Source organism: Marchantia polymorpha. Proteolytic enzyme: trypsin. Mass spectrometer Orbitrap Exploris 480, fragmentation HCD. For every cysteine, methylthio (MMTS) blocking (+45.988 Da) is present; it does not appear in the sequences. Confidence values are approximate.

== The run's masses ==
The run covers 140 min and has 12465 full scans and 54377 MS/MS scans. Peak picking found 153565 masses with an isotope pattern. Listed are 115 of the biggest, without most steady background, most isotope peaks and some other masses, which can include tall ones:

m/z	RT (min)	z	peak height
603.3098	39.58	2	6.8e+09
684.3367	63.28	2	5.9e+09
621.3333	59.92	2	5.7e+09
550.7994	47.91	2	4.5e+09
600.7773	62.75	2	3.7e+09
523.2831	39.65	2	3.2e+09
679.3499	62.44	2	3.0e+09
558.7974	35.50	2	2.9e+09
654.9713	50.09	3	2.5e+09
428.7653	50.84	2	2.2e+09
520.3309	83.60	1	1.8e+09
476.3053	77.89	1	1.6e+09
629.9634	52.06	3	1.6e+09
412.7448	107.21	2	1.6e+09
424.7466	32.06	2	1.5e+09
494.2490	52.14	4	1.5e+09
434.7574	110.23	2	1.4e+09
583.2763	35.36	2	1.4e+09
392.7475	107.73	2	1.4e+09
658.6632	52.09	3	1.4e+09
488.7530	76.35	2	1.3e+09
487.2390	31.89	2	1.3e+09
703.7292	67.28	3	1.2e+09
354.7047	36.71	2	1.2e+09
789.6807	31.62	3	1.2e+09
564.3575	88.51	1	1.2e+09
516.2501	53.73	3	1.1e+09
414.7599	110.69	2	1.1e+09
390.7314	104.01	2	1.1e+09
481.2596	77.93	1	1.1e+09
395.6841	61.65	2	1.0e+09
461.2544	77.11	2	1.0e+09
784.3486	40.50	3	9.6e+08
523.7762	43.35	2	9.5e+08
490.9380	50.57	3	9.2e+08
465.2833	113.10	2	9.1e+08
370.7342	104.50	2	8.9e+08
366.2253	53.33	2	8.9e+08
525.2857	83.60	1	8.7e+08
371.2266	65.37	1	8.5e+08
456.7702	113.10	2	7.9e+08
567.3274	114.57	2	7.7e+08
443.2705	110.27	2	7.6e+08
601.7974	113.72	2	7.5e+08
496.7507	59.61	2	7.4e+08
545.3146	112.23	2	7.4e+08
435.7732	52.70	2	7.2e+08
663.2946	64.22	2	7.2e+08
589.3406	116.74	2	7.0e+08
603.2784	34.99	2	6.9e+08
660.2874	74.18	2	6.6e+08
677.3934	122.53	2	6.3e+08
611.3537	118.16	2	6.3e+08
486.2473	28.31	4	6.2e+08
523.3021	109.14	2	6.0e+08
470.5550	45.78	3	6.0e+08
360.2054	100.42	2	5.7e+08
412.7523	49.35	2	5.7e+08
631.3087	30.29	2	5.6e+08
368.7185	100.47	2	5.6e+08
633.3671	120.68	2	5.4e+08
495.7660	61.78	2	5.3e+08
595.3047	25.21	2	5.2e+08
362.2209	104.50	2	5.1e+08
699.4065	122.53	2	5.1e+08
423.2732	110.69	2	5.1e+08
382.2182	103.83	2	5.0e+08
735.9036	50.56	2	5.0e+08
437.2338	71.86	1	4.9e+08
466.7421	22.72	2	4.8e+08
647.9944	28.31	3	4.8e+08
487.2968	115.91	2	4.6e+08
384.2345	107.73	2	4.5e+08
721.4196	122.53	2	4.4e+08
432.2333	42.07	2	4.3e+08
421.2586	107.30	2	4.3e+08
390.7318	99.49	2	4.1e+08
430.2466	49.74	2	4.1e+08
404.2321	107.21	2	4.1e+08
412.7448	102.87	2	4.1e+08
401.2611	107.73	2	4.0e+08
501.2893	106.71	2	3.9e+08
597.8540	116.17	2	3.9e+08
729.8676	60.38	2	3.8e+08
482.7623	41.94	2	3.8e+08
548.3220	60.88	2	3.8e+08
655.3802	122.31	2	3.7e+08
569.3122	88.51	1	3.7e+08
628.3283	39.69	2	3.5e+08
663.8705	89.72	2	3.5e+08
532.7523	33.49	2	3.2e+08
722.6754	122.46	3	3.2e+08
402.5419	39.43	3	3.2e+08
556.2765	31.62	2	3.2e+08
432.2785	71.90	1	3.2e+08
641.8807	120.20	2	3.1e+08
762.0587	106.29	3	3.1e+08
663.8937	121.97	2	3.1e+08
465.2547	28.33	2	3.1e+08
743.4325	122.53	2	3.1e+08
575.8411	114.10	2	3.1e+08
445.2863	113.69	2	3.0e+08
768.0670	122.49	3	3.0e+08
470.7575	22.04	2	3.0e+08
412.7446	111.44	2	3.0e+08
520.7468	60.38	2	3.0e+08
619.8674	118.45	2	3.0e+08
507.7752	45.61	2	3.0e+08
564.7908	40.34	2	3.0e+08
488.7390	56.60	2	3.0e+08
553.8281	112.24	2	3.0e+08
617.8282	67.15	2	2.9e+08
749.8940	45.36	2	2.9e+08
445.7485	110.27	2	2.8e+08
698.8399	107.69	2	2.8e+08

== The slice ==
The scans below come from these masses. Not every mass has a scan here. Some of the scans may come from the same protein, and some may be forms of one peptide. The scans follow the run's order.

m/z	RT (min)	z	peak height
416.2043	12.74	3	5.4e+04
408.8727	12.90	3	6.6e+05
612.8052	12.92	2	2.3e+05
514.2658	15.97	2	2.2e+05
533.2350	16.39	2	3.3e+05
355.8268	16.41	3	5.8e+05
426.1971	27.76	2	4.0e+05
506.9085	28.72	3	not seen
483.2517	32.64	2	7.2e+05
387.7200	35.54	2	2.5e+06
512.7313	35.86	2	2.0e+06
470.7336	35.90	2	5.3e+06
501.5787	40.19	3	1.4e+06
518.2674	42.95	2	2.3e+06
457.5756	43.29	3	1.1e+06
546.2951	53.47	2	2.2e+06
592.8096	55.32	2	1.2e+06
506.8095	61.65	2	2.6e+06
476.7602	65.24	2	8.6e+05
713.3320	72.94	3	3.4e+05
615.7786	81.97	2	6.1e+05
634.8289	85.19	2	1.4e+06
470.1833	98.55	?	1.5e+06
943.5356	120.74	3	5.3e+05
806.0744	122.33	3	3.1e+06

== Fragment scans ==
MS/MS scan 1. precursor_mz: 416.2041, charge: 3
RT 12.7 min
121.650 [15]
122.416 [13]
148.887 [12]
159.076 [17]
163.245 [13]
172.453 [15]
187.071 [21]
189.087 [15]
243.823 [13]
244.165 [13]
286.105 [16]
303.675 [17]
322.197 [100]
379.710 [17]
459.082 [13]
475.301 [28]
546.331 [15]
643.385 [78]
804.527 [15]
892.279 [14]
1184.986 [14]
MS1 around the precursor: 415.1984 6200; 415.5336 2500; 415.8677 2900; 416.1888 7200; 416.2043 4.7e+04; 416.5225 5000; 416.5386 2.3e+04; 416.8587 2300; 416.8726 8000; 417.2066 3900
Fragment assignments: 475.30 is y(4); 546.33 is y(5); 643.39 is y(6); 322.20 is y(6)++; 379.71 is y(7)++; 159.08 is int(GE-CO); 187.07 is int(GE); 189.09 is int(TS)
Proposed peptide: GGGETSDPAATKR 0.90
Source protein: Uncharacterized protein (Mp_1g02450, A0AAF6AKQ7)

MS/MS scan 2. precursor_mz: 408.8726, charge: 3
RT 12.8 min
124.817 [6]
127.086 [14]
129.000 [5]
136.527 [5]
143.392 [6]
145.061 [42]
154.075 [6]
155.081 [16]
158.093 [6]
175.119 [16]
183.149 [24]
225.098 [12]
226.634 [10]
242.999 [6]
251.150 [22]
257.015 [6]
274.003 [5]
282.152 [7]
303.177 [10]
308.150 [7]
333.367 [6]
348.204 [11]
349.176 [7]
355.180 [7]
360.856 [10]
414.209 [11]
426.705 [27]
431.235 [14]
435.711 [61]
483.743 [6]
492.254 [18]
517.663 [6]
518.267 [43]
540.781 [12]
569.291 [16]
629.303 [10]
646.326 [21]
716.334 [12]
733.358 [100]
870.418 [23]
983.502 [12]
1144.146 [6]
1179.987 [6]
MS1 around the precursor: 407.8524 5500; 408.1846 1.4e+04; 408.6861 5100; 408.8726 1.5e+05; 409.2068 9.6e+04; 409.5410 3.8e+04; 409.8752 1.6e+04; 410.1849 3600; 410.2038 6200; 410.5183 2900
Fragment assignments: 175.12 is y(1); 303.18 is y(2); 431.24 is y(3); 518.27 is y(4); 646.33 is y(5); 733.36 is y(6); 870.42 is y(7); 435.71 is y(7)++; 983.50 is y(8); 540.78 is y(9)++; 360.86 is y(9)+++; 569.29 is y(10)++; 145.06 is b(2); 492.25 is b(5); 158.09 is y(1)-NH3; 414.21 is y(3)-NH3; 629.30 is y(5)-NH3; 716.33 is y(6)-NH3; 426.71 is y(7)-H2O++; 483.74 is y(8)-NH3++; 127.09 is int(GP-CO); 155.08 is int(GP); 225.10 is int(HS); 251.15 is int(LH); 348.20 is int(PLH)
Proposed peptide: SGPLHSQSQQR 0.99
Source protein: VASt domain-containing protein (AXG93_223s1190, A0A176W6D9)

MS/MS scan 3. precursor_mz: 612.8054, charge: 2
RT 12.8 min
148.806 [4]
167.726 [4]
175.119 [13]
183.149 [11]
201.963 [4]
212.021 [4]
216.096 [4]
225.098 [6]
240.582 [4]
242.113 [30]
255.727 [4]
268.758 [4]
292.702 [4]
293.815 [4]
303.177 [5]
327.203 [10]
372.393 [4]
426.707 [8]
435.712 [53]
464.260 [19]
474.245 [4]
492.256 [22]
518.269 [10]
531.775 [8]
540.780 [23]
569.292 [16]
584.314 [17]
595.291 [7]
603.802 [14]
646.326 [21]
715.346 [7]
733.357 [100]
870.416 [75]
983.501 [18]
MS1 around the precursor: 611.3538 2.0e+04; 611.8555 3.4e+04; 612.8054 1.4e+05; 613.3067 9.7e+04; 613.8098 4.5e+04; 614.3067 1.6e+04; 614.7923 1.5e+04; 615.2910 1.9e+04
Same neutral mass as scan 2, at another charge and at about the same time. The peaks in common include scan 2's y(4), y(5), y(6), y(7), y(7)++, y(8), y(9)++ and y(10)++.
Fragment assignments: 175.12 is y(1); 303.18 is y(2); 518.27 is y(4); 646.33 is y(5); 733.36 is y(6); 870.42 is y(7); 435.71 is y(7)++; 983.50 is y(8); 540.78 is y(9)++; 569.29 is y(10)++; 242.11 is b(3); 492.26 is b(5); 715.35 is y(6)-H2O; 426.71 is y(7)-H2O++; 531.78 is y(9)-H2O++; 474.25 is b(5)-H2O; 464.26 is a(5); 603.80 is p-H2O++; 216.10 is int(SQ); 225.10 is int(HS)
Proposed peptide: SGPLHSQSQQR 0.99
Source protein: VASt domain-containing protein (AXG93_223s1190, A0A176W6D9)

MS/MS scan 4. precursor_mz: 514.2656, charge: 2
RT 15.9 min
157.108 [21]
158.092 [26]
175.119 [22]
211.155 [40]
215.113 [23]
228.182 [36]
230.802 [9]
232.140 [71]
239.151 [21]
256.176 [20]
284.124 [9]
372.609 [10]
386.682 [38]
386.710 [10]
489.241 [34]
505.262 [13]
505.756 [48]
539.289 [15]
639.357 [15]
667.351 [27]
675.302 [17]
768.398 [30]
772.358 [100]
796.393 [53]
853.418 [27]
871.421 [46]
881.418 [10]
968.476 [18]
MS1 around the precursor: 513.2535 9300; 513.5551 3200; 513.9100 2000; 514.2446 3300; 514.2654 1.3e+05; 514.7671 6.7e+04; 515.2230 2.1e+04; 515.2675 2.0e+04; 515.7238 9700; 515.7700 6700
Fragment assignments: 175.12 is y(1); 232.14 is y(2); 489.24 is y(5); 675.30 is y(7); 772.36 is y(8); 386.68 is y(8)++; 871.42 is y(9); 256.18 is b(2); 539.29 is b(5); 667.35 is b(7); 796.39 is b(8); 853.42 is b(9); 157.11 is y(1)-H2O; 158.09 is y(1)-NH3; 215.11 is y(2)-NH3; 239.15 is b(2)-NH3; 228.18 is a(2); 639.36 is a(7); 768.40 is a(8); 505.26 is p-H2O++; 505.76 is p-NH3++; 284.12 is int(PGE)
Proposed peptide: RVPGEGAEGR 0.99
Source protein: VASt domain-containing protein (AXG93_223s1190, A0A176W6D9)

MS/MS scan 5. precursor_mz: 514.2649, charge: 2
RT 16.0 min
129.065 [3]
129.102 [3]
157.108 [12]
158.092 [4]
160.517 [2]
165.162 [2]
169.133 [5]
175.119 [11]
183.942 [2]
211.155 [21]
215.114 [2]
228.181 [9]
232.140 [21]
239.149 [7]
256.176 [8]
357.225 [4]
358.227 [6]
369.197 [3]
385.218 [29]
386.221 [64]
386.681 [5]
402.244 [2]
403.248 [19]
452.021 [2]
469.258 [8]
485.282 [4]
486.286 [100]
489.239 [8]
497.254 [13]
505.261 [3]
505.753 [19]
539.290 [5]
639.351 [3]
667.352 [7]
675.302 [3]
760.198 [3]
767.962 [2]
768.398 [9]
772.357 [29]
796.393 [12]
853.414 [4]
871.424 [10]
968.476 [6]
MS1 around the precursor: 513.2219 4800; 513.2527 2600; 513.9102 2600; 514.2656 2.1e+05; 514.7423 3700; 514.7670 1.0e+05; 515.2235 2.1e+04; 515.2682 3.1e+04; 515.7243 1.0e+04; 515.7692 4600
Same precursor as scan 4 and at about the same time. Recurring here: that scan's b(9), y(1), y(2), y(5), y(7), y(8), y(8)++ and y(9).
Fragment assignments: 175.12 is y(1); 232.14 is y(2); 489.24 is y(5); 675.30 is y(7); 772.36 is y(8); 386.68 is y(8)++; 871.42 is y(9); 256.18 is b(2); 539.29 is b(5); 667.35 is b(7); 796.39 is b(8); 853.41 is b(9); 157.11 is y(1)-H2O; 158.09 is y(1)-NH3; 215.11 is y(2)-NH3; 239.15 is b(2)-NH3; 228.18 is a(2); 639.35 is a(7); 768.40 is a(8); 505.26 is p-H2O++; 505.75 is p-NH3++
Proposed peptide: RVPGEGAEGR 0.99
Source protein: VASt domain-containing protein (AXG93_223s1190, A0A176W6D9)

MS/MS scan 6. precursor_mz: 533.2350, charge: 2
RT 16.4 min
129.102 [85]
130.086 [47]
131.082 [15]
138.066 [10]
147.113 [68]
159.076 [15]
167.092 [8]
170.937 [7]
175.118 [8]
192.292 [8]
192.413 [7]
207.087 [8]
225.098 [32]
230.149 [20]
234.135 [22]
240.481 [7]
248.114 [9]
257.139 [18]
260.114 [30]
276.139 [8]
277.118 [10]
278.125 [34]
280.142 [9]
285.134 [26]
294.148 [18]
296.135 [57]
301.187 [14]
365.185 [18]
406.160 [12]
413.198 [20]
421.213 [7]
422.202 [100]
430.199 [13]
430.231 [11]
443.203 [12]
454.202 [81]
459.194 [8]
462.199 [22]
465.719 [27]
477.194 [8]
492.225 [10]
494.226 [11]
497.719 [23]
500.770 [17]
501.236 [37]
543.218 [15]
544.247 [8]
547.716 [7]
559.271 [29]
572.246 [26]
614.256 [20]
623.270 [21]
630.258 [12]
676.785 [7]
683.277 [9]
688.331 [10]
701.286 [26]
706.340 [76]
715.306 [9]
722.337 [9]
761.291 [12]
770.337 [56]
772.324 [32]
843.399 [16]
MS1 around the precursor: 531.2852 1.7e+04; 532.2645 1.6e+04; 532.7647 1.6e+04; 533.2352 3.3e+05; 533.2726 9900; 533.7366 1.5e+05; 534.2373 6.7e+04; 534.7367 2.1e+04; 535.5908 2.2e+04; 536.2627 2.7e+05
Fragment assignments: 147.11 is y(1); 294.15 is y(2); 365.19 is y(3); 494.23 is y(4); 623.27 is y(5); 770.34 is y(6); 454.20 is y(7)++; 497.72 is y(8)++; 159.08 is b(2); 296.14 is b(3); 443.20 is b(4); 572.25 is b(5); 701.29 is b(6); 772.32 is b(7); 129.10 is y(1)-H2O; 130.09 is y(1)-NH3; 230.15 is y(2)-CH4SO; 276.14 is y(2)-H2O; 277.12 is y(2)-NH3; 301.19 is y(3)-CH4SO; 430.23 is y(4)-CH4SO; 559.27 is y(5)-CH4SO; 706.34 is y(6)-CH4SO; 843.40 is y(7)-CH4SO; 422.20 is y(7)-CH4SO++; 465.72 is y(8)-CH4SO++; 278.13 is b(3)-H2O; 683.28 is b(6)-H2O; 131.08 is a(2); 544.25 is a(5); 501.24 is p-CH4SO++; 207.09 is int(SH-H2O); 225.10 is int(SH); 257.14 is int(HF-CO); 285.13 is int(HF); 406.16 is int(FEE); 477.19 is int(FEEA); 543.22 is int(HFEE)
Proposed peptide: ASHFEEAM[+15.9949]K 0.99
Source protein: Uncharacterized protein (Mp_1g02450, A0AAF6AKQ7)

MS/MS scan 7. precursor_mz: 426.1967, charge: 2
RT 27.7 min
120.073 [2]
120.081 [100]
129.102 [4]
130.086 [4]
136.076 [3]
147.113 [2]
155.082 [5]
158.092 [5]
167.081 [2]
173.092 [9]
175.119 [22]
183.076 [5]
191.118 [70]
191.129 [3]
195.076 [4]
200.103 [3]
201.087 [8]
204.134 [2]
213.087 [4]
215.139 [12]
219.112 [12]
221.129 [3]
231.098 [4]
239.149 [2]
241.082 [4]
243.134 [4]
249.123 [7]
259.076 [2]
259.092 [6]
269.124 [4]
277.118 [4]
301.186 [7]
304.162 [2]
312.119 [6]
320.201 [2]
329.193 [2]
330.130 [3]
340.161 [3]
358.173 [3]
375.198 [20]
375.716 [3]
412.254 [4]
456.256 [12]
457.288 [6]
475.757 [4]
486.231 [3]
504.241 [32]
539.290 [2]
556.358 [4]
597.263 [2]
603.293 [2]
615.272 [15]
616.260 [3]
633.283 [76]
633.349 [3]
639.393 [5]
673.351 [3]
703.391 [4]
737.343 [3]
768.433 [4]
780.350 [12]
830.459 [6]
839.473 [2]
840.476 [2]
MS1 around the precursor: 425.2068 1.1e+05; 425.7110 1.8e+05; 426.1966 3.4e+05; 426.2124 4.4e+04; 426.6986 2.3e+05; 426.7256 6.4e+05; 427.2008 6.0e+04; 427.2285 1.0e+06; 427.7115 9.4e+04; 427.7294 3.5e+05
Fragment assignments: 175.12 is y(1); 304.16 is y(2); 375.20 is y(3); 504.24 is y(4); 633.28 is y(5); 780.35 is y(6); 219.11 is b(2); 158.09 is y(1)-NH3; 358.17 is y(3)-NH3; 486.23 is y(4)-H2O; 615.27 is y(5)-H2O; 616.26 is y(5)-NH3; 191.12 is a(2); 173.09 is int(EA-CO); 183.08 is int(EA-H2O); 201.09 is int(EA); 231.10 is int(EE-CO); 241.08 is int(EE-H2O); 249.12 is int(FE-CO); 259.09 is int(EE); 277.12 is int(FE); 312.12 is int(EEA-H2O); 330.13 is int(EEA); 120.08 is imm. F
Proposed peptide: AFEEAER 0.99
Source protein: a variant or close relative of Uncharacterized protein (Mp_1g02450, A0AAF6AKQ7)

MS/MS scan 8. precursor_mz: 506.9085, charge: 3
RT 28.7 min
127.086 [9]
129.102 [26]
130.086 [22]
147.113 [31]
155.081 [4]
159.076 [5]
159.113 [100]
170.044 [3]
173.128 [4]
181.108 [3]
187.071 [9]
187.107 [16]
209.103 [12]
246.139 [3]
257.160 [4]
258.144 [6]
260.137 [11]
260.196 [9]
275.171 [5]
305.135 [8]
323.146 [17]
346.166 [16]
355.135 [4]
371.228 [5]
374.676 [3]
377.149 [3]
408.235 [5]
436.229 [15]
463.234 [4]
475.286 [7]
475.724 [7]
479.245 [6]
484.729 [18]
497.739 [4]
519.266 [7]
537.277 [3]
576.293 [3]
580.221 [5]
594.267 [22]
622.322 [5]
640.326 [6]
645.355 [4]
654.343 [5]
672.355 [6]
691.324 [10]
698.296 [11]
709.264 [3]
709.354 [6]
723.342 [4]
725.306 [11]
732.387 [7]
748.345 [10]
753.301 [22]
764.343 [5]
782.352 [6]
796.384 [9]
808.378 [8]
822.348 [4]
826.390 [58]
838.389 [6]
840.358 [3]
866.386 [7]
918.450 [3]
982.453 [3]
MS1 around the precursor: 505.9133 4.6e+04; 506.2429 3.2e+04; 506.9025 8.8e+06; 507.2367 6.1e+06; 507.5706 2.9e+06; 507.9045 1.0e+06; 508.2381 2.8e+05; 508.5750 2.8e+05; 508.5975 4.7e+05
Fragment assignments: 147.11 is y(1); 275.17 is y(2); 475.29 is y(4); 622.32 is y(5); 709.35 is y(6); 796.38 is y(7); 982.45 is y(9); 209.10 is b(2); 323.15 is b(3); 436.23 is b(4); 537.28 is b(5); 723.34 is b(7); 129.10 is y(1)-H2O; 130.09 is y(1)-NH3; 257.16 is y(2)-H2O; 258.14 is y(2)-NH3; 371.23 is y(3)-NH3; 645.36 is y(6)-CH4SO; 732.39 is y(7)-CH4SO; 918.45 is y(9)-CH4SO; 305.14 is b(3)-H2O; 519.27 is b(5)-H2O; 260.14 is b(5)-H2O++; 576.29 is b(6)-H2O; 181.11 is a(2); 408.24 is a(4)
Proposed peptide: HANLTGESSM[+15.9949]SLQK 0.99
Source protein: ABC transporter domain-containing protein (Mp_4g05490, A0AAF6B6N5)

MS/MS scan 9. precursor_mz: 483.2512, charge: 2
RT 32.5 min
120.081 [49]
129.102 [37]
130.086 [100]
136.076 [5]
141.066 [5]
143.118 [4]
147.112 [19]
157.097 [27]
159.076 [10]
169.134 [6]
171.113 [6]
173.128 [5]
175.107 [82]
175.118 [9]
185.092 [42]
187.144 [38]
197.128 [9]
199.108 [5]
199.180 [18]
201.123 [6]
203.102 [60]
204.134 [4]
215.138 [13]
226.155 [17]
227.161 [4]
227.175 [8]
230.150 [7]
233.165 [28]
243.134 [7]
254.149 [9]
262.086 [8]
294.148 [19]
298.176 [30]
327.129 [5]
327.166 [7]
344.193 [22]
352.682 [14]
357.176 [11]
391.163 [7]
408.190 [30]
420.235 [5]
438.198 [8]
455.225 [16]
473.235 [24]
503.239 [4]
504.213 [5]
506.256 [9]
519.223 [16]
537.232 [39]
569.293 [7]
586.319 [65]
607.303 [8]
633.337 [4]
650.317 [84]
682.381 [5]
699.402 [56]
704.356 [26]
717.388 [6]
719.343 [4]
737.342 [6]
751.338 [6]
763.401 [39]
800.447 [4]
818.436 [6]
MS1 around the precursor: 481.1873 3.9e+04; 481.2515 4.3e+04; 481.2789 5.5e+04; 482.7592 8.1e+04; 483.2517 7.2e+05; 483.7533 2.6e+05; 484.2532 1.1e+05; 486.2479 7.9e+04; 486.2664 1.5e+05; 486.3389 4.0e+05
Fragment assignments: 147.11 is y(1); 294.15 is y(2); 408.19 is y(3); 537.23 is y(4); 650.32 is y(5); 763.40 is y(6); 203.10 is b(2); 129.10 is y(1)-H2O; 130.09 is y(1)-NH3; 230.15 is y(2)-CH4SO; 344.19 is y(3)-CH4SO; 391.16 is y(3)-NH3; 473.24 is y(4)-CH4SO; 519.22 is y(4)-H2O; 586.32 is y(5)-CH4SO; 699.40 is y(6)-CH4SO; 800.45 is y(7)-CH4SO; 185.09 is b(2)-H2O; 298.18 is b(3)-H2O; 175.11 is a(2); 187.14 is int(TI-CO); 197.13 is int(TI-H2O); 199.18 is int(IL-CO); 215.14 is int(TI); 227.18 is int(IL); 243.13 is int(LE); 262.09 is int(NM[+15.9949]); 357.18 is int(LEN); 504.21 is int(LENM[+15.9949])
Proposed peptide: TTILENM[+15.9949]K 0.99
Source protein: ABC transporter domain-containing protein (Mp_4g05490, A0AAF6B6N5)

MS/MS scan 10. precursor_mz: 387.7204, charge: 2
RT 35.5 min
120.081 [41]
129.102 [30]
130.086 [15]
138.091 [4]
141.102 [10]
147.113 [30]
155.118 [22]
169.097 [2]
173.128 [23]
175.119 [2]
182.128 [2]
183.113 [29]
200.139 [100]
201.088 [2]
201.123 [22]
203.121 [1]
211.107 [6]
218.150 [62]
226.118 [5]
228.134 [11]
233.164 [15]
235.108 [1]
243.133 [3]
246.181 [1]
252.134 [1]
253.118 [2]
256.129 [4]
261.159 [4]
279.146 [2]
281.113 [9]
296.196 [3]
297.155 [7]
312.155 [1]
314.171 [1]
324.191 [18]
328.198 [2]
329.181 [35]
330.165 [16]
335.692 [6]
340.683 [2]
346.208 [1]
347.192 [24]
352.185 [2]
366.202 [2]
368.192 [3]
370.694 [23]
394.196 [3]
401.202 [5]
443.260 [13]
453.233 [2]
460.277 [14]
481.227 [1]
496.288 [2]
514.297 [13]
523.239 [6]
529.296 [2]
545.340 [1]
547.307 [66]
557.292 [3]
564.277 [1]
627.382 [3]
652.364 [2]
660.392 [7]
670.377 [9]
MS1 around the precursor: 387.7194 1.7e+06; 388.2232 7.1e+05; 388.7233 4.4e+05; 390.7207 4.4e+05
Fragment assignments: 147.11 is y(1); 218.15 is y(2); 347.19 is y(3); 460.28 is y(4); 547.31 is y(5); 660.39 is y(6); 228.13 is b(2); 557.29 is b(5); 129.10 is y(1)-H2O; 130.09 is y(1)-NH3; 201.12 is y(2)-NH3; 329.18 is y(3)-H2O; 330.17 is y(3)-NH3; 529.30 is y(5)-H2O; 211.11 is b(2)-NH3; 297.16 is b(3)-H2O; 200.14 is a(2); 201.09 is int(EA); 243.13 is int(IE); 314.17 is int(IEA); 401.20 is int(SIEA)
Proposed peptide: NLSIEAK 0.98
Source protein: ABC transporter domain-containing protein (Mp_4g05490, A0AAF6B6N5)

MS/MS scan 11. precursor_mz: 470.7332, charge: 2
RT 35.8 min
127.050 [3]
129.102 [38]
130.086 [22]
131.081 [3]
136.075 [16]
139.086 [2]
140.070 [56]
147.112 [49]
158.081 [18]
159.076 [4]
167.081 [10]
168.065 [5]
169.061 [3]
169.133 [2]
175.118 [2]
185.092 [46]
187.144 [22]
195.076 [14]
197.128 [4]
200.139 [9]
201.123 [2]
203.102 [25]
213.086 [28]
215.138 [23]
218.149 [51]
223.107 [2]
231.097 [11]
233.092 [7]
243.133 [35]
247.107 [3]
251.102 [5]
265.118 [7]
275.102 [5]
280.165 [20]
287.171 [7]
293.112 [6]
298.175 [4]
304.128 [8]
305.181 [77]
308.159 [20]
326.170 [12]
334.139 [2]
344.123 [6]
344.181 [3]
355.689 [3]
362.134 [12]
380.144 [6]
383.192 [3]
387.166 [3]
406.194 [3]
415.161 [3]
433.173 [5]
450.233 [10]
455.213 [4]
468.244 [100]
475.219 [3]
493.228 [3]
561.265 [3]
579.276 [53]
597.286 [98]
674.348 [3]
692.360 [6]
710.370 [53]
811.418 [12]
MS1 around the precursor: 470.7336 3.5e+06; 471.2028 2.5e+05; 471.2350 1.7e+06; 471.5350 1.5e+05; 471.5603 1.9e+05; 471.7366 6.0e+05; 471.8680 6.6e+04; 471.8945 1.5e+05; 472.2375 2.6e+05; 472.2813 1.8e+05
Fragment assignments: 147.11 is y(1); 218.15 is y(2); 305.18 is y(3); 468.24 is y(4); 597.29 is y(5); 710.37 is y(6); 355.69 is y(6)++; 811.42 is y(7); 231.10 is b(2); 344.18 is b(3); 129.10 is y(1)-H2O; 130.09 is y(1)-NH3; 200.14 is y(2)-H2O; 201.12 is y(2)-NH3; 287.17 is y(3)-H2O; 450.23 is y(4)-H2O; 579.28 is y(5)-H2O; 692.36 is y(6)-H2O; 213.09 is b(2)-H2O; 326.17 is b(3)-H2O; 455.21 is b(4)-H2O; 203.10 is a(2); 131.08 is int(SA-CO); 159.08 is int(SA); 187.14 is int(TL-CO); 197.13 is int(TL-H2O); 215.14 is int(TL); 223.11 is int(YS-CO); 233.09 is int(YS-H2O); 243.13 is int(LE); 251.10 is int(YS); 265.12 is int(EY-CO); 275.10 is int(EY-H2O); 293.11 is int(EY); 362.13 is int(EYS-H2O); 380.14 is int(EYS); 406.19 is int(LEY); 493.23 is int(LEYS); 136.08 is imm. Y
Proposed peptide: ETLEYSAK 0.99
Source protein: ABC transporter domain-containing protein (Mp_4g05490, A0AAF6B6N5)

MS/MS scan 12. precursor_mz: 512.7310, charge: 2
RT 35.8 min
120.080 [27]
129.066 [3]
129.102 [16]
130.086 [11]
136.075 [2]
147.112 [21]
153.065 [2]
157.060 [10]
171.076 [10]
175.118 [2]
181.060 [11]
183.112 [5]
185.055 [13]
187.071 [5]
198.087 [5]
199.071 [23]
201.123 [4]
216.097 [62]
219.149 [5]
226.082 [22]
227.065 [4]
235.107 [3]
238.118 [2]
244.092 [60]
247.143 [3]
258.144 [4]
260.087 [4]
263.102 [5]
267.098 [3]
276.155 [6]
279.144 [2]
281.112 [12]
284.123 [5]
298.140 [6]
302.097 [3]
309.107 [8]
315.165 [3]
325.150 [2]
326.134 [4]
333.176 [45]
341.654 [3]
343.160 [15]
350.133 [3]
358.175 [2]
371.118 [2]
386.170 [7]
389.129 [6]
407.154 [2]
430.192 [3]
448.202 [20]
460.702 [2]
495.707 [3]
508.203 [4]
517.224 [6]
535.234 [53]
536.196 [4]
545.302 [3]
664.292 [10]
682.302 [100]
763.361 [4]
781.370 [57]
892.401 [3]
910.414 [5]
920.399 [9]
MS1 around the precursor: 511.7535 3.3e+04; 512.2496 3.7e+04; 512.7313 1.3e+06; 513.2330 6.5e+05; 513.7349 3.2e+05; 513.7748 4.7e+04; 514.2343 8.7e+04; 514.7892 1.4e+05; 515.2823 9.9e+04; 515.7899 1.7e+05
Fragment assignments: 147.11 is y(1); 276.16 is y(2); 333.18 is y(3); 448.20 is y(4); 535.23 is y(5); 682.30 is y(6); 341.65 is y(6)++; 781.37 is y(7); 910.41 is y(8); 244.09 is b(2); 343.16 is b(3); 129.10 is y(1)-H2O; 130.09 is y(1)-NH3; 258.14 is y(2)-H2O; 430.19 is y(4)-H2O; 517.22 is y(5)-H2O; 664.29 is y(6)-H2O; 763.36 is y(7)-H2O; 892.40 is y(8)-H2O; 226.08 is b(2)-H2O; 227.07 is b(2)-NH3; 325.15 is b(3)-H2O; 326.13 is b(3)-NH3; 216.10 is a(2); 315.17 is a(3); 187.07 is int(GE); 219.15 is int(VF-CO); 235.11 is int(FS); 247.14 is int(VF); 260.09 is int(SDG); 302.10 is int(DGE); 350.13 is int(FSD); 389.13 is int(SDGE); 407.15 is int(FSDG); 120.08 is imm. F
Proposed peptide: NEVFSDGEK 0.99
Source protein: VASt domain-containing protein (AXG93_223s1190, A0A176W6D9)

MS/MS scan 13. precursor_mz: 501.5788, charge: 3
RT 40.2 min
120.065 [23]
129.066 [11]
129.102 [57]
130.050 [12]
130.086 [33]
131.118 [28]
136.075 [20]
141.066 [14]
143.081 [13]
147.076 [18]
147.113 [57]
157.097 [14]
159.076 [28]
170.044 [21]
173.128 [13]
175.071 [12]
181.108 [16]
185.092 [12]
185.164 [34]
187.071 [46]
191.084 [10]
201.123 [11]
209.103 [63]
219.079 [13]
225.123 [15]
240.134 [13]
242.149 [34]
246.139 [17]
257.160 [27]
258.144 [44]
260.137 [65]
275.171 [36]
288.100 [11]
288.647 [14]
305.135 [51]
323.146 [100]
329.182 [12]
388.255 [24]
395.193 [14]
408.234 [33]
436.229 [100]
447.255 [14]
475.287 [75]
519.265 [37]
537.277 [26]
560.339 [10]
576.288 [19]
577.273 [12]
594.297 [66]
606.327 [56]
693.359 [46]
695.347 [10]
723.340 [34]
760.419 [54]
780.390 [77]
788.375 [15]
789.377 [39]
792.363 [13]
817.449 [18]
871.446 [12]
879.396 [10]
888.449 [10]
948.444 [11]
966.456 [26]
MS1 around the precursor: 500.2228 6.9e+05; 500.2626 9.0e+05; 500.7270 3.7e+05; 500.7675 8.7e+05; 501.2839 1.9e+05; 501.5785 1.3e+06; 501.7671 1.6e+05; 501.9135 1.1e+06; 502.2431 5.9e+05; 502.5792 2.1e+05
Against scan 8, this peptide measures about 15.99 Da lighter. Shared peaks include that scan's b(2), b(3), b(4), b(5), b(7), y(1), y(2) and y(4). Moved by the same mass: that scan's y(5) to 606.33, y(6) to 693.36, y(7) to 780.39, y(9) to 966.46.
Fragment assignments: 147.11 is y(1); 275.17 is y(2); 388.26 is y(3); 475.29 is y(4); 606.33 is y(5); 693.36 is y(6); 780.39 is y(7); 966.46 is y(9); 209.10 is b(2); 323.15 is b(3); 436.23 is b(4); 537.28 is b(5); 594.30 is b(6); 723.34 is b(7); 129.10 is y(1)-H2O; 130.09 is y(1)-NH3; 257.16 is y(2)-H2O; 258.14 is y(2)-NH3; 948.44 is y(9)-H2O; 305.14 is b(3)-H2O; 519.27 is b(5)-H2O; 260.14 is b(5)-H2O++; 576.29 is b(6)-H2O; 577.27 is b(6)-NH3; 288.65 is b(6)-H2O++; 792.36 is b(8)-H2O; 879.40 is b(9)-H2O; 181.11 is a(2); 408.23 is a(4); 695.35 is a(7); 141.07 is int(TG-H2O); 147.08 is int(SS-CO); 159.08 is int(TG); 173.13 is int(SL-CO); 175.07 is int(SS); 187.07 is int(GE); 191.08 is int(SM-CO); 201.12 is int(SL); 219.08 is int(SM); 242.15 is int(LQ); 329.18 is int(NLT)
Proposed peptide: HANLTGESSMSLQK 0.99
Source protein: ABC transporter domain-containing protein (Mp_4g05490, A0AAF6B6N5)

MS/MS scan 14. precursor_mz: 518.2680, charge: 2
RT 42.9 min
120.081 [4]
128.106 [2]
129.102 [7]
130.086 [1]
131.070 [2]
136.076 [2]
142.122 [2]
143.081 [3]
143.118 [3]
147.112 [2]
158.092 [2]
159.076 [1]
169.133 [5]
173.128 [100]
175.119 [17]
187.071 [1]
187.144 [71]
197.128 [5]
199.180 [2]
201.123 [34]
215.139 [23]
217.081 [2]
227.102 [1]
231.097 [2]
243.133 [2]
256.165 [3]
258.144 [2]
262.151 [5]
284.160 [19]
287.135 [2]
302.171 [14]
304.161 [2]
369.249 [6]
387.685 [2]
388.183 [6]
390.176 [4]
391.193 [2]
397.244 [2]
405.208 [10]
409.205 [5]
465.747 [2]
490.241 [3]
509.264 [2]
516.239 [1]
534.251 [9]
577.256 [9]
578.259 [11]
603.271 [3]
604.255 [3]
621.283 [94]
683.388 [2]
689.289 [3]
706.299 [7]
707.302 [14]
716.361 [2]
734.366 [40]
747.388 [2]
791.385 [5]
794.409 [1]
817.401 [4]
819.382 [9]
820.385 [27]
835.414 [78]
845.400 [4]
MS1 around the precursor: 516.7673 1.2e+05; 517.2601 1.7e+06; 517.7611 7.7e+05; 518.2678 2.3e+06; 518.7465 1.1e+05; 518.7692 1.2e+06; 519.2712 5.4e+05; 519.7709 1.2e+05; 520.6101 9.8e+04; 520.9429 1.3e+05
Fragment assignments: 175.12 is y(1); 304.16 is y(2); 405.21 is y(3); 534.25 is y(4); 621.28 is y(5); 734.37 is y(6); 835.41 is y(7); 201.12 is b(2); 302.17 is b(3); 158.09 is y(1)-NH3; 287.14 is y(2)-NH3; 388.18 is y(3)-NH3; 516.24 is y(4)-H2O; 603.27 is y(5)-H2O; 604.26 is y(5)-NH3; 716.36 is y(6)-H2O; 817.40 is y(7)-H2O; 409.21 is y(7)-H2O++; 465.75 is y(8)-H2O++; 284.16 is b(3)-H2O; 397.24 is b(4)-H2O; 173.13 is a(2); 509.26 is p-H2O++; 217.08 is int(SE); 231.10 is int(ET)
Proposed peptide: SLTISETER 0.99
Source protein: ABC transporter domain-containing protein (Mp_4g05490, A0AAF6B6N5)
Probably co-isolated: TLLEGEESR (2+), giving 215.14 is b(2); 262.15 is y(2); 391.19 is y(3); 577.26 is y(5); 706.30 is y(6); 819.38 is y(7)

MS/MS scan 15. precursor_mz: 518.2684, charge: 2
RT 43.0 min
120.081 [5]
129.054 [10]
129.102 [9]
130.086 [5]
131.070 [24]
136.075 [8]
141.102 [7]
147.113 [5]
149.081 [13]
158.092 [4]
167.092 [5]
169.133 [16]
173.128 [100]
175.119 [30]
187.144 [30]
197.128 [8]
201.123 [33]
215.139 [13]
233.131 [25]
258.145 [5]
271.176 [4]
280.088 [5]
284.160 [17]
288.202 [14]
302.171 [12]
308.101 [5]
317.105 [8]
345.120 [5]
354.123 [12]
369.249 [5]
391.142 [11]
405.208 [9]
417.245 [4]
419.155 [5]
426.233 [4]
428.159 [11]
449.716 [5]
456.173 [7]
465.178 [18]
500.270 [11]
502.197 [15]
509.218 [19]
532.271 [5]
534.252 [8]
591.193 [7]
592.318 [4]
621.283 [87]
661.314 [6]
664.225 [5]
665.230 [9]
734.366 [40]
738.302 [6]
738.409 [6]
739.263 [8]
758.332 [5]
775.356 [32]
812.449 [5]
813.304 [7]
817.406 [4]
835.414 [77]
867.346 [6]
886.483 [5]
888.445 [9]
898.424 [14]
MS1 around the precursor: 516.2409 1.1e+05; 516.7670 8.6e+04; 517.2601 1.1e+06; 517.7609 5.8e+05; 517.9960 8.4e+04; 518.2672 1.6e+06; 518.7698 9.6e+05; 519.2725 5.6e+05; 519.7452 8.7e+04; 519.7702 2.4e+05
The same precursor as scan 14 and at about the same time. Shared peaks include that scan's b(2), b(3), y(1), y(3), y(4), y(5), y(6) and y(7).
Fragment assignments: 175.12 is y(1); 405.21 is y(3); 534.25 is y(4); 621.28 is y(5); 734.37 is y(6); 835.41 is y(7); 201.12 is b(2); 302.17 is b(3); 158.09 is y(1)-NH3; 817.41 is y(7)-H2O; 284.16 is b(3)-H2O; 173.13 is a(2); 187.14 is int(LT-CO); 197.13 is int(LT-H2O); 215.14 is int(LT)
Proposed peptide: SLTISETER 0.99
Source protein: ABC transporter domain-containing protein (Mp_4g05490, A0AAF6B6N5)

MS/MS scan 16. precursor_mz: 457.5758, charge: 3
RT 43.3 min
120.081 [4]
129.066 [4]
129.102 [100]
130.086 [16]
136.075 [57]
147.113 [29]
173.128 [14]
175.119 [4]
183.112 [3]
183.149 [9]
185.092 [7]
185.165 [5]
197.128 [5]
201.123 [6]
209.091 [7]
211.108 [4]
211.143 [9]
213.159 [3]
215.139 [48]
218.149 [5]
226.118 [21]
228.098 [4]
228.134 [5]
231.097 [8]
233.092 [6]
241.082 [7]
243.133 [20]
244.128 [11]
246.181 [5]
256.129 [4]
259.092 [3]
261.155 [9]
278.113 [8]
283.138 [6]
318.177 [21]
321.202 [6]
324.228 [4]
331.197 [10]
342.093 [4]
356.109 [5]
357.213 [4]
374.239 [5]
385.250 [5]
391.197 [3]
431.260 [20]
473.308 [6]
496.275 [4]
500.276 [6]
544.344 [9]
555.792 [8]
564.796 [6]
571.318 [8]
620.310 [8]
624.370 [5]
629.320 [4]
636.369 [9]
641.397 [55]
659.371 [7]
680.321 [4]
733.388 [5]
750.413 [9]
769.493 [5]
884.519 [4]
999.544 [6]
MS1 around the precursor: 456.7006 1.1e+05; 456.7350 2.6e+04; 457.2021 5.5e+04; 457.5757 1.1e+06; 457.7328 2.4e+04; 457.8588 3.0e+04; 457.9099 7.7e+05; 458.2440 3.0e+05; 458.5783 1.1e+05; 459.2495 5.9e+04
Fragment assignments: 147.11 is y(1); 261.16 is y(2); 318.18 is y(3); 431.26 is y(4); 544.34 is y(5); 641.40 is y(6); 321.20 is y(6)++; 769.49 is y(7); 385.25 is y(7)++; 884.52 is y(8); 999.54 is y(9); 500.28 is y(9)++; 564.80 is y(10)++; 629.32 is y(11)++; 243.13 is b(2); 555.79 is b(10)++; 129.10 is y(1)-H2O; 130.09 is y(1)-NH3; 244.13 is y(2)-NH3; 624.37 is y(6)-NH3; 620.31 is y(11)-H2O++; 215.14 is a(2); 183.15 is int(PL-CO); 211.14 is int(PL); 231.10 is int(EE-CO); 241.08 is int(EE-H2O); 259.09 is int(EE); 324.23 is int(PLL)
Proposed peptide: LEEDDKPLLGNK 0.99
Source protein: Phospholipid/glycerol acyltransferase domain-containing protein (AXG93_517s1040, A0A176VJU8)

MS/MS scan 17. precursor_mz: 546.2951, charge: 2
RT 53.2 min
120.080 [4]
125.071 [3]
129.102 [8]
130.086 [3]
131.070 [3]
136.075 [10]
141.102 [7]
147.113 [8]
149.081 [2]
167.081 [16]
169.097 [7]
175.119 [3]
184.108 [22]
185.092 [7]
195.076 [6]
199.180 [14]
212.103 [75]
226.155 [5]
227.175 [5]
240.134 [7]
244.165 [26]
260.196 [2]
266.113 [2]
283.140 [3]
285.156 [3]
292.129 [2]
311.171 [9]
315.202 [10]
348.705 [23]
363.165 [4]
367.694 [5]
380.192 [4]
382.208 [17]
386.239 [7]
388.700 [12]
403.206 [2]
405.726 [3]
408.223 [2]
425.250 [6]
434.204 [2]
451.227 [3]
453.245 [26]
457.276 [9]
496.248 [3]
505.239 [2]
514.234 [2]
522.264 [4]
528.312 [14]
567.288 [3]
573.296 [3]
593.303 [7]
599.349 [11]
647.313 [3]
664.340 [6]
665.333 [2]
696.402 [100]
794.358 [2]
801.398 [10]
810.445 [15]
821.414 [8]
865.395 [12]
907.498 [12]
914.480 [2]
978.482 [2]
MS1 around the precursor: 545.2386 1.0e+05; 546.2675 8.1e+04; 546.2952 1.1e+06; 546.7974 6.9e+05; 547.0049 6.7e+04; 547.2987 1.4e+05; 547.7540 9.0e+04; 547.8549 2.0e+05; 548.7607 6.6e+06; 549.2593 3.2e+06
Fragment assignments: 147.11 is y(1); 244.17 is y(2); 315.20 is y(3); 386.24 is y(4); 457.28 is y(5); 528.31 is y(6); 599.35 is y(7); 696.40 is y(8); 348.71 is y(8)++; 810.45 is y(9); 405.73 is y(9)++; 907.50 is y(10); 185.09 is b(2); 129.10 is y(1)-H2O; 130.09 is y(1)-NH3; 226.16 is y(2)-H2O; 167.08 is b(2)-H2O; 141.10 is int(AP-CO); 169.10 is int(AP); 184.11 is int(PN-CO); 212.10 is int(PN); 240.13 is int(PAA); 283.14 is int(APN); 285.16 is int(AAAA); 311.17 is int(PAAA); 380.19 is int(APNP); 382.21 is int(PAAAA); 451.23 is int(PNPAA); 453.25 is int(PAAAAA); 522.26 is int(PNPAAA)
Proposed peptide: [+42.0106]-AAPNPAAAAAPK 0.99
Source protein: Uncharacterized protein (AXG93_1783s1210, A0A176VDJ6)

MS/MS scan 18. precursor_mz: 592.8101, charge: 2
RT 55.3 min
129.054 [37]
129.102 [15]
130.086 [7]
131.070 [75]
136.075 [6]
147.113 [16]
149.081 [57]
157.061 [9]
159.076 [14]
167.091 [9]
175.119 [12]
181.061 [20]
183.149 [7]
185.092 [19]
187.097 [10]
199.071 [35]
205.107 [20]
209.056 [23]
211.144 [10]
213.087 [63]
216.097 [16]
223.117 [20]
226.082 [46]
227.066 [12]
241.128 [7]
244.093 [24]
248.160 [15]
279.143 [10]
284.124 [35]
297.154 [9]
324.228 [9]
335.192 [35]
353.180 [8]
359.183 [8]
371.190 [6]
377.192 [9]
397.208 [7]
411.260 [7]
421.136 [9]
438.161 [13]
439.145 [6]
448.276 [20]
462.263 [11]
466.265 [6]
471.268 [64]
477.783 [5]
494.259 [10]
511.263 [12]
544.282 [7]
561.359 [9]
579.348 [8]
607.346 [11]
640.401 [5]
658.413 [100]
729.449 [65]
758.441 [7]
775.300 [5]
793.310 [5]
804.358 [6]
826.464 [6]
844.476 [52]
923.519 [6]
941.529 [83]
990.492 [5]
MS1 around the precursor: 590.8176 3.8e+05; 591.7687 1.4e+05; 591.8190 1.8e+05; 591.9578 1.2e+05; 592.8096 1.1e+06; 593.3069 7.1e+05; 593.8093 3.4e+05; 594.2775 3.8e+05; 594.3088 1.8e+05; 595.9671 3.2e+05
Fragment assignments: 147.11 is y(1); 248.16 is y(2); 335.19 is y(3); 448.28 is y(4); 561.36 is y(5); 658.41 is y(6); 729.45 is y(7); 844.48 is y(8); 941.53 is y(9); 471.27 is y(9)++; 244.09 is b(2); 129.10 is y(1)-H2O; 130.09 is y(1)-NH3; 640.40 is y(6)-H2O; 826.46 is y(8)-H2O; 923.52 is y(9)-H2O; 462.26 is y(9)-H2O++; 226.08 is b(2)-H2O; 227.07 is b(2)-NH3; 438.16 is b(4)-H2O; 439.15 is b(4)-NH3; 216.10 is a(2); 183.15 is int(PL-CO); 185.09 is int(PD-CO); 211.14 is int(PL); 213.09 is int(PD); 284.12 is int(PDA); 324.23 is int(PLL); 397.21 is int(DAPL); 411.26 is int(PLLS); 494.26 is int(PDAPL); 607.35 is int(PDAPLL)
Proposed peptide: ENPDAPLLSTK 0.99
Source protein: Phospholipid/glycerol acyltransferase domain-containing protein (AXG93_517s1040, A0A176VJU8)

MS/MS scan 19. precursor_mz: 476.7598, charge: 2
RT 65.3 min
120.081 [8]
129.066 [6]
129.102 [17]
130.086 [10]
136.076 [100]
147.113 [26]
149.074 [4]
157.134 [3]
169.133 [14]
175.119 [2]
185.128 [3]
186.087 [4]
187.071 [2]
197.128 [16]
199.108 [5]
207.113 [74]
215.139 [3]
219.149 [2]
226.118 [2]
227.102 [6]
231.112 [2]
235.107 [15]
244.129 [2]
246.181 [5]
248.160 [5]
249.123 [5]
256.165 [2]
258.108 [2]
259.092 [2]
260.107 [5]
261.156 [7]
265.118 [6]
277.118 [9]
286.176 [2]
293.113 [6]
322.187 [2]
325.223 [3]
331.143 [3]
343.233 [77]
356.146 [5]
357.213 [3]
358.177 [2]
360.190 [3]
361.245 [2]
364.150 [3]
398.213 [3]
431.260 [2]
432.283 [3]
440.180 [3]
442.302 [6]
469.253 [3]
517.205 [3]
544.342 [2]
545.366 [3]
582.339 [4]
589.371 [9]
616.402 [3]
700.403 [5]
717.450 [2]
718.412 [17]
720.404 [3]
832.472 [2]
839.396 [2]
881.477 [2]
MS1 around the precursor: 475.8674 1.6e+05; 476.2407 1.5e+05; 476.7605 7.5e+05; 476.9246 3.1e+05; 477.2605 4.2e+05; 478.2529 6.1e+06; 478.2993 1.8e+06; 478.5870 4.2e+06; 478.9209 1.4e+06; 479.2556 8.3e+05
Fragment assignments: 147.11 is y(1); 246.18 is y(2); 343.23 is y(3); 442.30 is y(4); 589.37 is y(5); 718.41 is y(6); 881.48 is y(7); 235.11 is b(2); 364.15 is b(3); 129.10 is y(1)-H2O; 130.09 is y(1)-NH3; 325.22 is y(3)-H2O; 700.40 is y(6)-H2O; 207.11 is a(2); 169.13 is int(VP-CO); 197.13 is int(VP); 249.12 is int(EF-CO); 265.12 is int(YE-CO); 277.12 is int(EF); 293.11 is int(YE); 440.18 is int(YEF); 120.08 is imm. F; 136.08 is imm. Y
Proposed peptide: AYEFVPVK 0.99
Source protein: ABC transporter domain-containing protein (Mp_4g05490, A0AAF6B6N5)

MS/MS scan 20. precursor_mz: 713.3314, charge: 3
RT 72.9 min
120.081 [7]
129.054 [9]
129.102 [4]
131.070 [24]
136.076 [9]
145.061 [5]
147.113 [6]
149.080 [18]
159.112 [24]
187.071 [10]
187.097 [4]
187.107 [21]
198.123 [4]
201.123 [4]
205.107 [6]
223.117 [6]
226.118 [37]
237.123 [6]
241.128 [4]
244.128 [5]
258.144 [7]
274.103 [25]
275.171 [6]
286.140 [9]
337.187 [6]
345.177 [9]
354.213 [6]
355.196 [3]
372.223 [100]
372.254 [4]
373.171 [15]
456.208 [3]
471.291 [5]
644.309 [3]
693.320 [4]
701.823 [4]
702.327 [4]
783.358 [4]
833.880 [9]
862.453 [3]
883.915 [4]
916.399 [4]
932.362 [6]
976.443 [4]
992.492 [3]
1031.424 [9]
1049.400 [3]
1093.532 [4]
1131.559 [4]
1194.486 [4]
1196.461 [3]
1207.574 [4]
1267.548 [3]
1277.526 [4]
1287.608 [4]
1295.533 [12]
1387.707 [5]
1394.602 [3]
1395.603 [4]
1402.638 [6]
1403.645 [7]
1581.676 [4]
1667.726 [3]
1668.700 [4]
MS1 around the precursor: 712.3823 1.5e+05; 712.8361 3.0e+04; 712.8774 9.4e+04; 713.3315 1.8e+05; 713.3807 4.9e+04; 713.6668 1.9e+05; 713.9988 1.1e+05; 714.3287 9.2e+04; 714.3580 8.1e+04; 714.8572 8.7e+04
Fragment assignments: 147.11 is y(1); 275.17 is y(2); 372.22 is y(3); 471.29 is y(4); 992.49 is y(8); 1093.53 is y(9); 1287.61 is y(11); 644.31 is y(11)++; 1402.64 is y(12); 701.82 is y(12)++; 783.36 is y(13)++; 833.88 is y(14)++; 976.44 is y(17)++; 187.11 is b(2); 244.13 is b(3); 373.17 is b(4); 129.10 is y(1)-H2O; 258.14 is y(2)-NH3; 354.21 is y(3)-H2O; 355.20 is y(3)-NH3; 226.12 is b(3)-H2O; 159.11 is a(2); 345.18 is a(4); 145.06 is int(SG); 187.07 is int(GE); 201.12 is int(VT); 274.10 is int(SGE); 286.14 is int(GEV); 120.08 is imm. F; 136.08 is imm. Y; 702.33 is y(12)++ isotope; 1403.65 is y(12) isotope
Proposed peptide: VSGEVTYN[+0.9840]GHTMNEFVPQK 0.99
Source protein: ABC transporter domain-containing protein (Mp_4g05490, A0AAF6B6N5)

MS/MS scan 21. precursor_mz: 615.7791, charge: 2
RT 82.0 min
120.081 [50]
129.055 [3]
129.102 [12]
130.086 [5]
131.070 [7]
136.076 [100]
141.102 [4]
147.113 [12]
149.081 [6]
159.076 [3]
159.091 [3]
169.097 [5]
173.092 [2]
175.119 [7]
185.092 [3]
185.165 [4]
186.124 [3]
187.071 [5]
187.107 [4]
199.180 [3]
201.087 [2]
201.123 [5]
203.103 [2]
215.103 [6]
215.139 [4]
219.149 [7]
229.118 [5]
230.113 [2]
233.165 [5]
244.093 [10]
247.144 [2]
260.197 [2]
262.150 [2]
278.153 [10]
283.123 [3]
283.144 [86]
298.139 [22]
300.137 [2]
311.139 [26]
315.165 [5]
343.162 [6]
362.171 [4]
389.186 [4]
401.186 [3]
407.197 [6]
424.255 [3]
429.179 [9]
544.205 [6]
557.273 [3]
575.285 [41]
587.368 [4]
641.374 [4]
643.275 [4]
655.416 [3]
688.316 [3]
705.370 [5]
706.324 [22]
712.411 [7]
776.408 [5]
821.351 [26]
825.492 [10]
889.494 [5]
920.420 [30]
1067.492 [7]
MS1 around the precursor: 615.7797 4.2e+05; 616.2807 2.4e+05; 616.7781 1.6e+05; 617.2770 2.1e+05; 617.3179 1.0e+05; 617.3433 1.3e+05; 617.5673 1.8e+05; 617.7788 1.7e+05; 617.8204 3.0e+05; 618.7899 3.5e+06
Fragment assignments: 147.11 is y(1); 278.15 is y(2); 407.20 is y(3); 575.29 is y(5); 706.32 is y(6); 821.35 is y(7); 920.42 is y(8); 1067.49 is y(9); 311.14 is b(2); 129.10 is y(1)-H2O; 130.09 is y(1)-NH3; 389.19 is y(3)-H2O; 557.27 is y(5)-H2O; 688.32 is y(6)-H2O; 283.14 is a(2); 141.10 is int(PA-CO); 169.10 is int(PA); 173.09 is int(AE-CO); 187.11 is int(VD-CO); 201.09 is int(AE); 215.10 is int(VD); 219.15 is int(FV-CO); 247.14 is int(FV); 298.14 is int(PAE); 300.14 is int(MPA); 362.17 is int(FVD); 429.18 is int(MPAE); 120.08 is imm. F; 136.08 is imm. Y
Proposed peptide: YFVDMPAEMK 0.99
Source protein: ABC transporter domain-containing protein (Mp_4g05490, A0AAF6B6N5)

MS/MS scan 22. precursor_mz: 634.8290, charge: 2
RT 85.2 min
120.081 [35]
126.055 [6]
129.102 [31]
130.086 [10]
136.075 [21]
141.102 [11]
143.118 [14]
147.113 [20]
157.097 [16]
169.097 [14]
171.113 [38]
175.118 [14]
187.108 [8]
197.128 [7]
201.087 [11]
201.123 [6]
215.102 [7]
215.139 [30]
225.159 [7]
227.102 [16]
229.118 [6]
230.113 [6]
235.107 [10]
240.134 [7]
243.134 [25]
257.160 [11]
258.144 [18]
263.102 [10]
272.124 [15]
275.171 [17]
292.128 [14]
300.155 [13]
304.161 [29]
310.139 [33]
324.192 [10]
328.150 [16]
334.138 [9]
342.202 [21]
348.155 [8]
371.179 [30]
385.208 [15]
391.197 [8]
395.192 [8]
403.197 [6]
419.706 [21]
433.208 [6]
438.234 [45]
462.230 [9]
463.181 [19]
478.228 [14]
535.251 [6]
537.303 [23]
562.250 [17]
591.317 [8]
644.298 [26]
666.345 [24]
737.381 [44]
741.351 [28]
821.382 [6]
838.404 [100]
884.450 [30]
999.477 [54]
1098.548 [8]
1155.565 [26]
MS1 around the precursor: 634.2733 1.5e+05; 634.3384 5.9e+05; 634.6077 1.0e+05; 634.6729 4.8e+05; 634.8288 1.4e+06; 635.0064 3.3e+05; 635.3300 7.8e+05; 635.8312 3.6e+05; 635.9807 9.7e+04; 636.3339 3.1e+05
Fragment assignments: 147.11 is y(1); 275.17 is y(2); 438.23 is y(3); 537.30 is y(4); 666.35 is y(5); 737.38 is y(6); 884.45 is y(7); 999.48 is y(8); 1098.55 is y(9); 1155.57 is y(10); 171.11 is b(2); 385.21 is b(4); 129.10 is y(1)-H2O; 130.09 is y(1)-NH3; 257.16 is y(2)-H2O; 258.14 is y(2)-NH3; 143.12 is a(2); 272.12 is int(GVD); 300.16 is int(AEV); 334.14 is int(DFA); 348.16 is int(FAE); 391.20 is int(VYQ); 433.21 is int(VDFA); 463.18 is int(DFAE); 120.08 is imm. F; 136.08 is imm. Y
Proposed peptide: LGVDFAEVYQK 0.99
Source protein: ABC transporter domain-containing protein (Mp_4g05490, A0AAF6B6N5)
Probably co-isolated: EIVLPAPETIPPPQDER (3+), giving 175.12 is y(1); 243.13 is b(2); 304.16 is y(2); 342.20 is b(3); 644.30 is y(5); 741.35 is y(6); 838.40 is y(7)

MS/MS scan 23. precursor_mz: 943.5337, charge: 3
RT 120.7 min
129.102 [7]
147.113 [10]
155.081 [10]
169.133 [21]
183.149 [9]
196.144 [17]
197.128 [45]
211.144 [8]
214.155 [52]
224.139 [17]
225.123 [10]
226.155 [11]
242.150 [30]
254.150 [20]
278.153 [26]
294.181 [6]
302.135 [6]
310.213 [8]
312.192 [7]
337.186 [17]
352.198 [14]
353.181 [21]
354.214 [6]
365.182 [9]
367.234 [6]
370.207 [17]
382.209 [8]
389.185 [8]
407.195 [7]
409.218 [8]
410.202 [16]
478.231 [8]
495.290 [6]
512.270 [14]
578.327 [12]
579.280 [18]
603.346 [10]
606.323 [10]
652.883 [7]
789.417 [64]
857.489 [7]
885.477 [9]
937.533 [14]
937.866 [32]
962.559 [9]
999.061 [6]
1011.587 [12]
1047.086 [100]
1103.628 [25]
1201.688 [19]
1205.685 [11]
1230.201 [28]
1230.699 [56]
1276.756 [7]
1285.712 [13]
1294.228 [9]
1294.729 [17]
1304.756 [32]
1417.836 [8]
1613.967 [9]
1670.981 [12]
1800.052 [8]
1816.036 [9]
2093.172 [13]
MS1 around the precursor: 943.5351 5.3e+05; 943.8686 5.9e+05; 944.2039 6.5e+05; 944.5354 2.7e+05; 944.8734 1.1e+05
Fragment assignments: 147.11 is y(1); 278.15 is y(2); 407.20 is y(3); 478.23 is y(4); 579.28 is y(5); 789.42 is y(7); 885.48 is y(16)++; 2093.17 is y(19); 1047.09 is y(19)++; 1103.63 is y(20)++; 1201.69 is y(22)++; 1230.20 is y(23)++; 1294.23 is y(24)++; 242.15 is b(2); 370.21 is b(3); 129.10 is y(1)-H2O; 389.19 is y(3)-H2O; 1285.71 is y(24)-NH3++; 224.14 is b(2)-H2O; 225.12 is b(2)-NH3; 352.20 is b(3)-H2O; 353.18 is b(3)-NH3; 409.22 is b(4)-H2O; 410.20 is b(4)-NH3; 606.32 is b(6)-NH3; 1011.59 is b(19)-H2O++; 214.16 is a(2); 937.53 is p-H2O+++; 937.87 is p-NH3+++; 155.08 is int(GP); 169.13 is int(PV-CO); 183.15 is int(LP-CO); 197.13 is int(PV); 211.14 is int(LP); 254.15 is int(GPV); 294.18 is int(PIT-H2O); 302.14 is int(TAE); 310.21 is int(PVL); 312.19 is int(PIT); 367.23 is int(GPVL); 382.21 is int(QGPV); 512.27 is int(PITAE); 1230.70 is y(23)++ isotope; 1294.73 is y(24)++ isotope
Proposed peptide: QLQGPVLPIISERPAVELVPITAEMK 0.90
Source protein: 60S ribosomal protein L13 (AXG93_891s1000, A0A176VM06)

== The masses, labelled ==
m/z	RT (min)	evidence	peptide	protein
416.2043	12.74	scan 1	GGGETSDPAATKR	Uncharacterized protein (A0AAF6AKQ7)
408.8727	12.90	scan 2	SGPLHSQSQQR	VASt domain-containing protein (A0A176W6D9)
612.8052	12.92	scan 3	SGPLHSQSQQR	VASt domain-containing protein (A0A176W6D9)
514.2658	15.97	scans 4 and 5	RVPGEGAEGR	VASt domain-containing protein (A0A176W6D9)
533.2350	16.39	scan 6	ASHFEEAM[+15.9949]K	Uncharacterized protein (A0AAF6AKQ7)
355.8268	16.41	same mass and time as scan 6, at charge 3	ASHFEEAM[+15.9949]K	Uncharacterized protein (A0AAF6AKQ7)
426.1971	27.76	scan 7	AFEEAER	a variant or close relative of Uncharacterized protein (A0AAF6AKQ7)
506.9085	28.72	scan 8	HANLTGESSM[+15.9949]SLQK	ABC transporter domain-containing protein (A0AAF6B6N5)
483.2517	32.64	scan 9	TTILENM[+15.9949]K	ABC transporter domain-containing protein (A0AAF6B6N5)
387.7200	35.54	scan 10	NLSIEAK	ABC transporter domain-containing protein (A0AAF6B6N5)
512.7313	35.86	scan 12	NEVFSDGEK	VASt domain-containing protein (A0A176W6D9)
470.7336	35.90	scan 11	ETLEYSAK	ABC transporter domain-containing protein (A0AAF6B6N5)
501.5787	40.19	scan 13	HANLTGESSMSLQK	ABC transporter domain-containing protein (A0AAF6B6N5)
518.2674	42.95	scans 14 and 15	SLTISETER	ABC transporter domain-containing protein (A0AAF6B6N5)
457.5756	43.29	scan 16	LEEDDKPLLGNK	Phospholipid/glycerol acyltransferase domain-containing protein (A0A176VJU8)
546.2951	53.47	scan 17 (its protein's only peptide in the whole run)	[+42.0106]-AAPNPAAAAAPK	Uncharacterized protein (A0A176VDJ6) (rests on one peptide)
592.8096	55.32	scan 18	ENPDAPLLSTK	Phospholipid/glycerol acyltransferase domain-containing protein (A0A176VJU8)
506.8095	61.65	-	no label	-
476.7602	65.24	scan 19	AYEFVPVK	ABC transporter domain-containing protein (A0AAF6B6N5)
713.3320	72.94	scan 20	VSGEVTYN[+0.9840]GHTMNEFVPQK	ABC transporter domain-containing protein (A0AAF6B6N5)
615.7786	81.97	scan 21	YFVDMPAEMK	ABC transporter domain-containing protein (A0AAF6B6N5)
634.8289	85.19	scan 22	LGVDFAEVYQK	ABC transporter domain-containing protein (A0AAF6B6N5)
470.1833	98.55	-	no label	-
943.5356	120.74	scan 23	QLQGPVLPIISERPAVELVPITAEMK	60S ribosomal protein L13 (A0A176VM06)
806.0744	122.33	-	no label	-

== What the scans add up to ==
- Scans 1, 6 and 7: 3 peptides of Uncharacterized protein (Mp_1g02450, A0AAF6AKQ7) or of its close relatives.
- Scans 2, 3, 4, 5 and 12: 3 peptides of VASt domain-containing protein (AXG93_223s1190, A0A176W6D9). These scans cover residues 24-33 and 112-131 of its 774 residues.
- Scans 8, 9, 10, 11, 13, 14, 15, 19, 20, 21 and 22: 9 peptides of ABC transporter domain-containing protein (Mp_4g05490, A0AAF6B6N5). These scans cover residues 90-97, 162-168, 247-265, 284-291, 491-498, 833-846, 869-877, 931-940 and 1203-1213 of its 1525 residues.
- Scans 16 and 18: 2 peptides of Phospholipid/glycerol acyltransferase domain-containing protein (AXG93_517s1040, A0A176VJU8). These scans cover residues 34-44 and 89-100 of its 486 residues.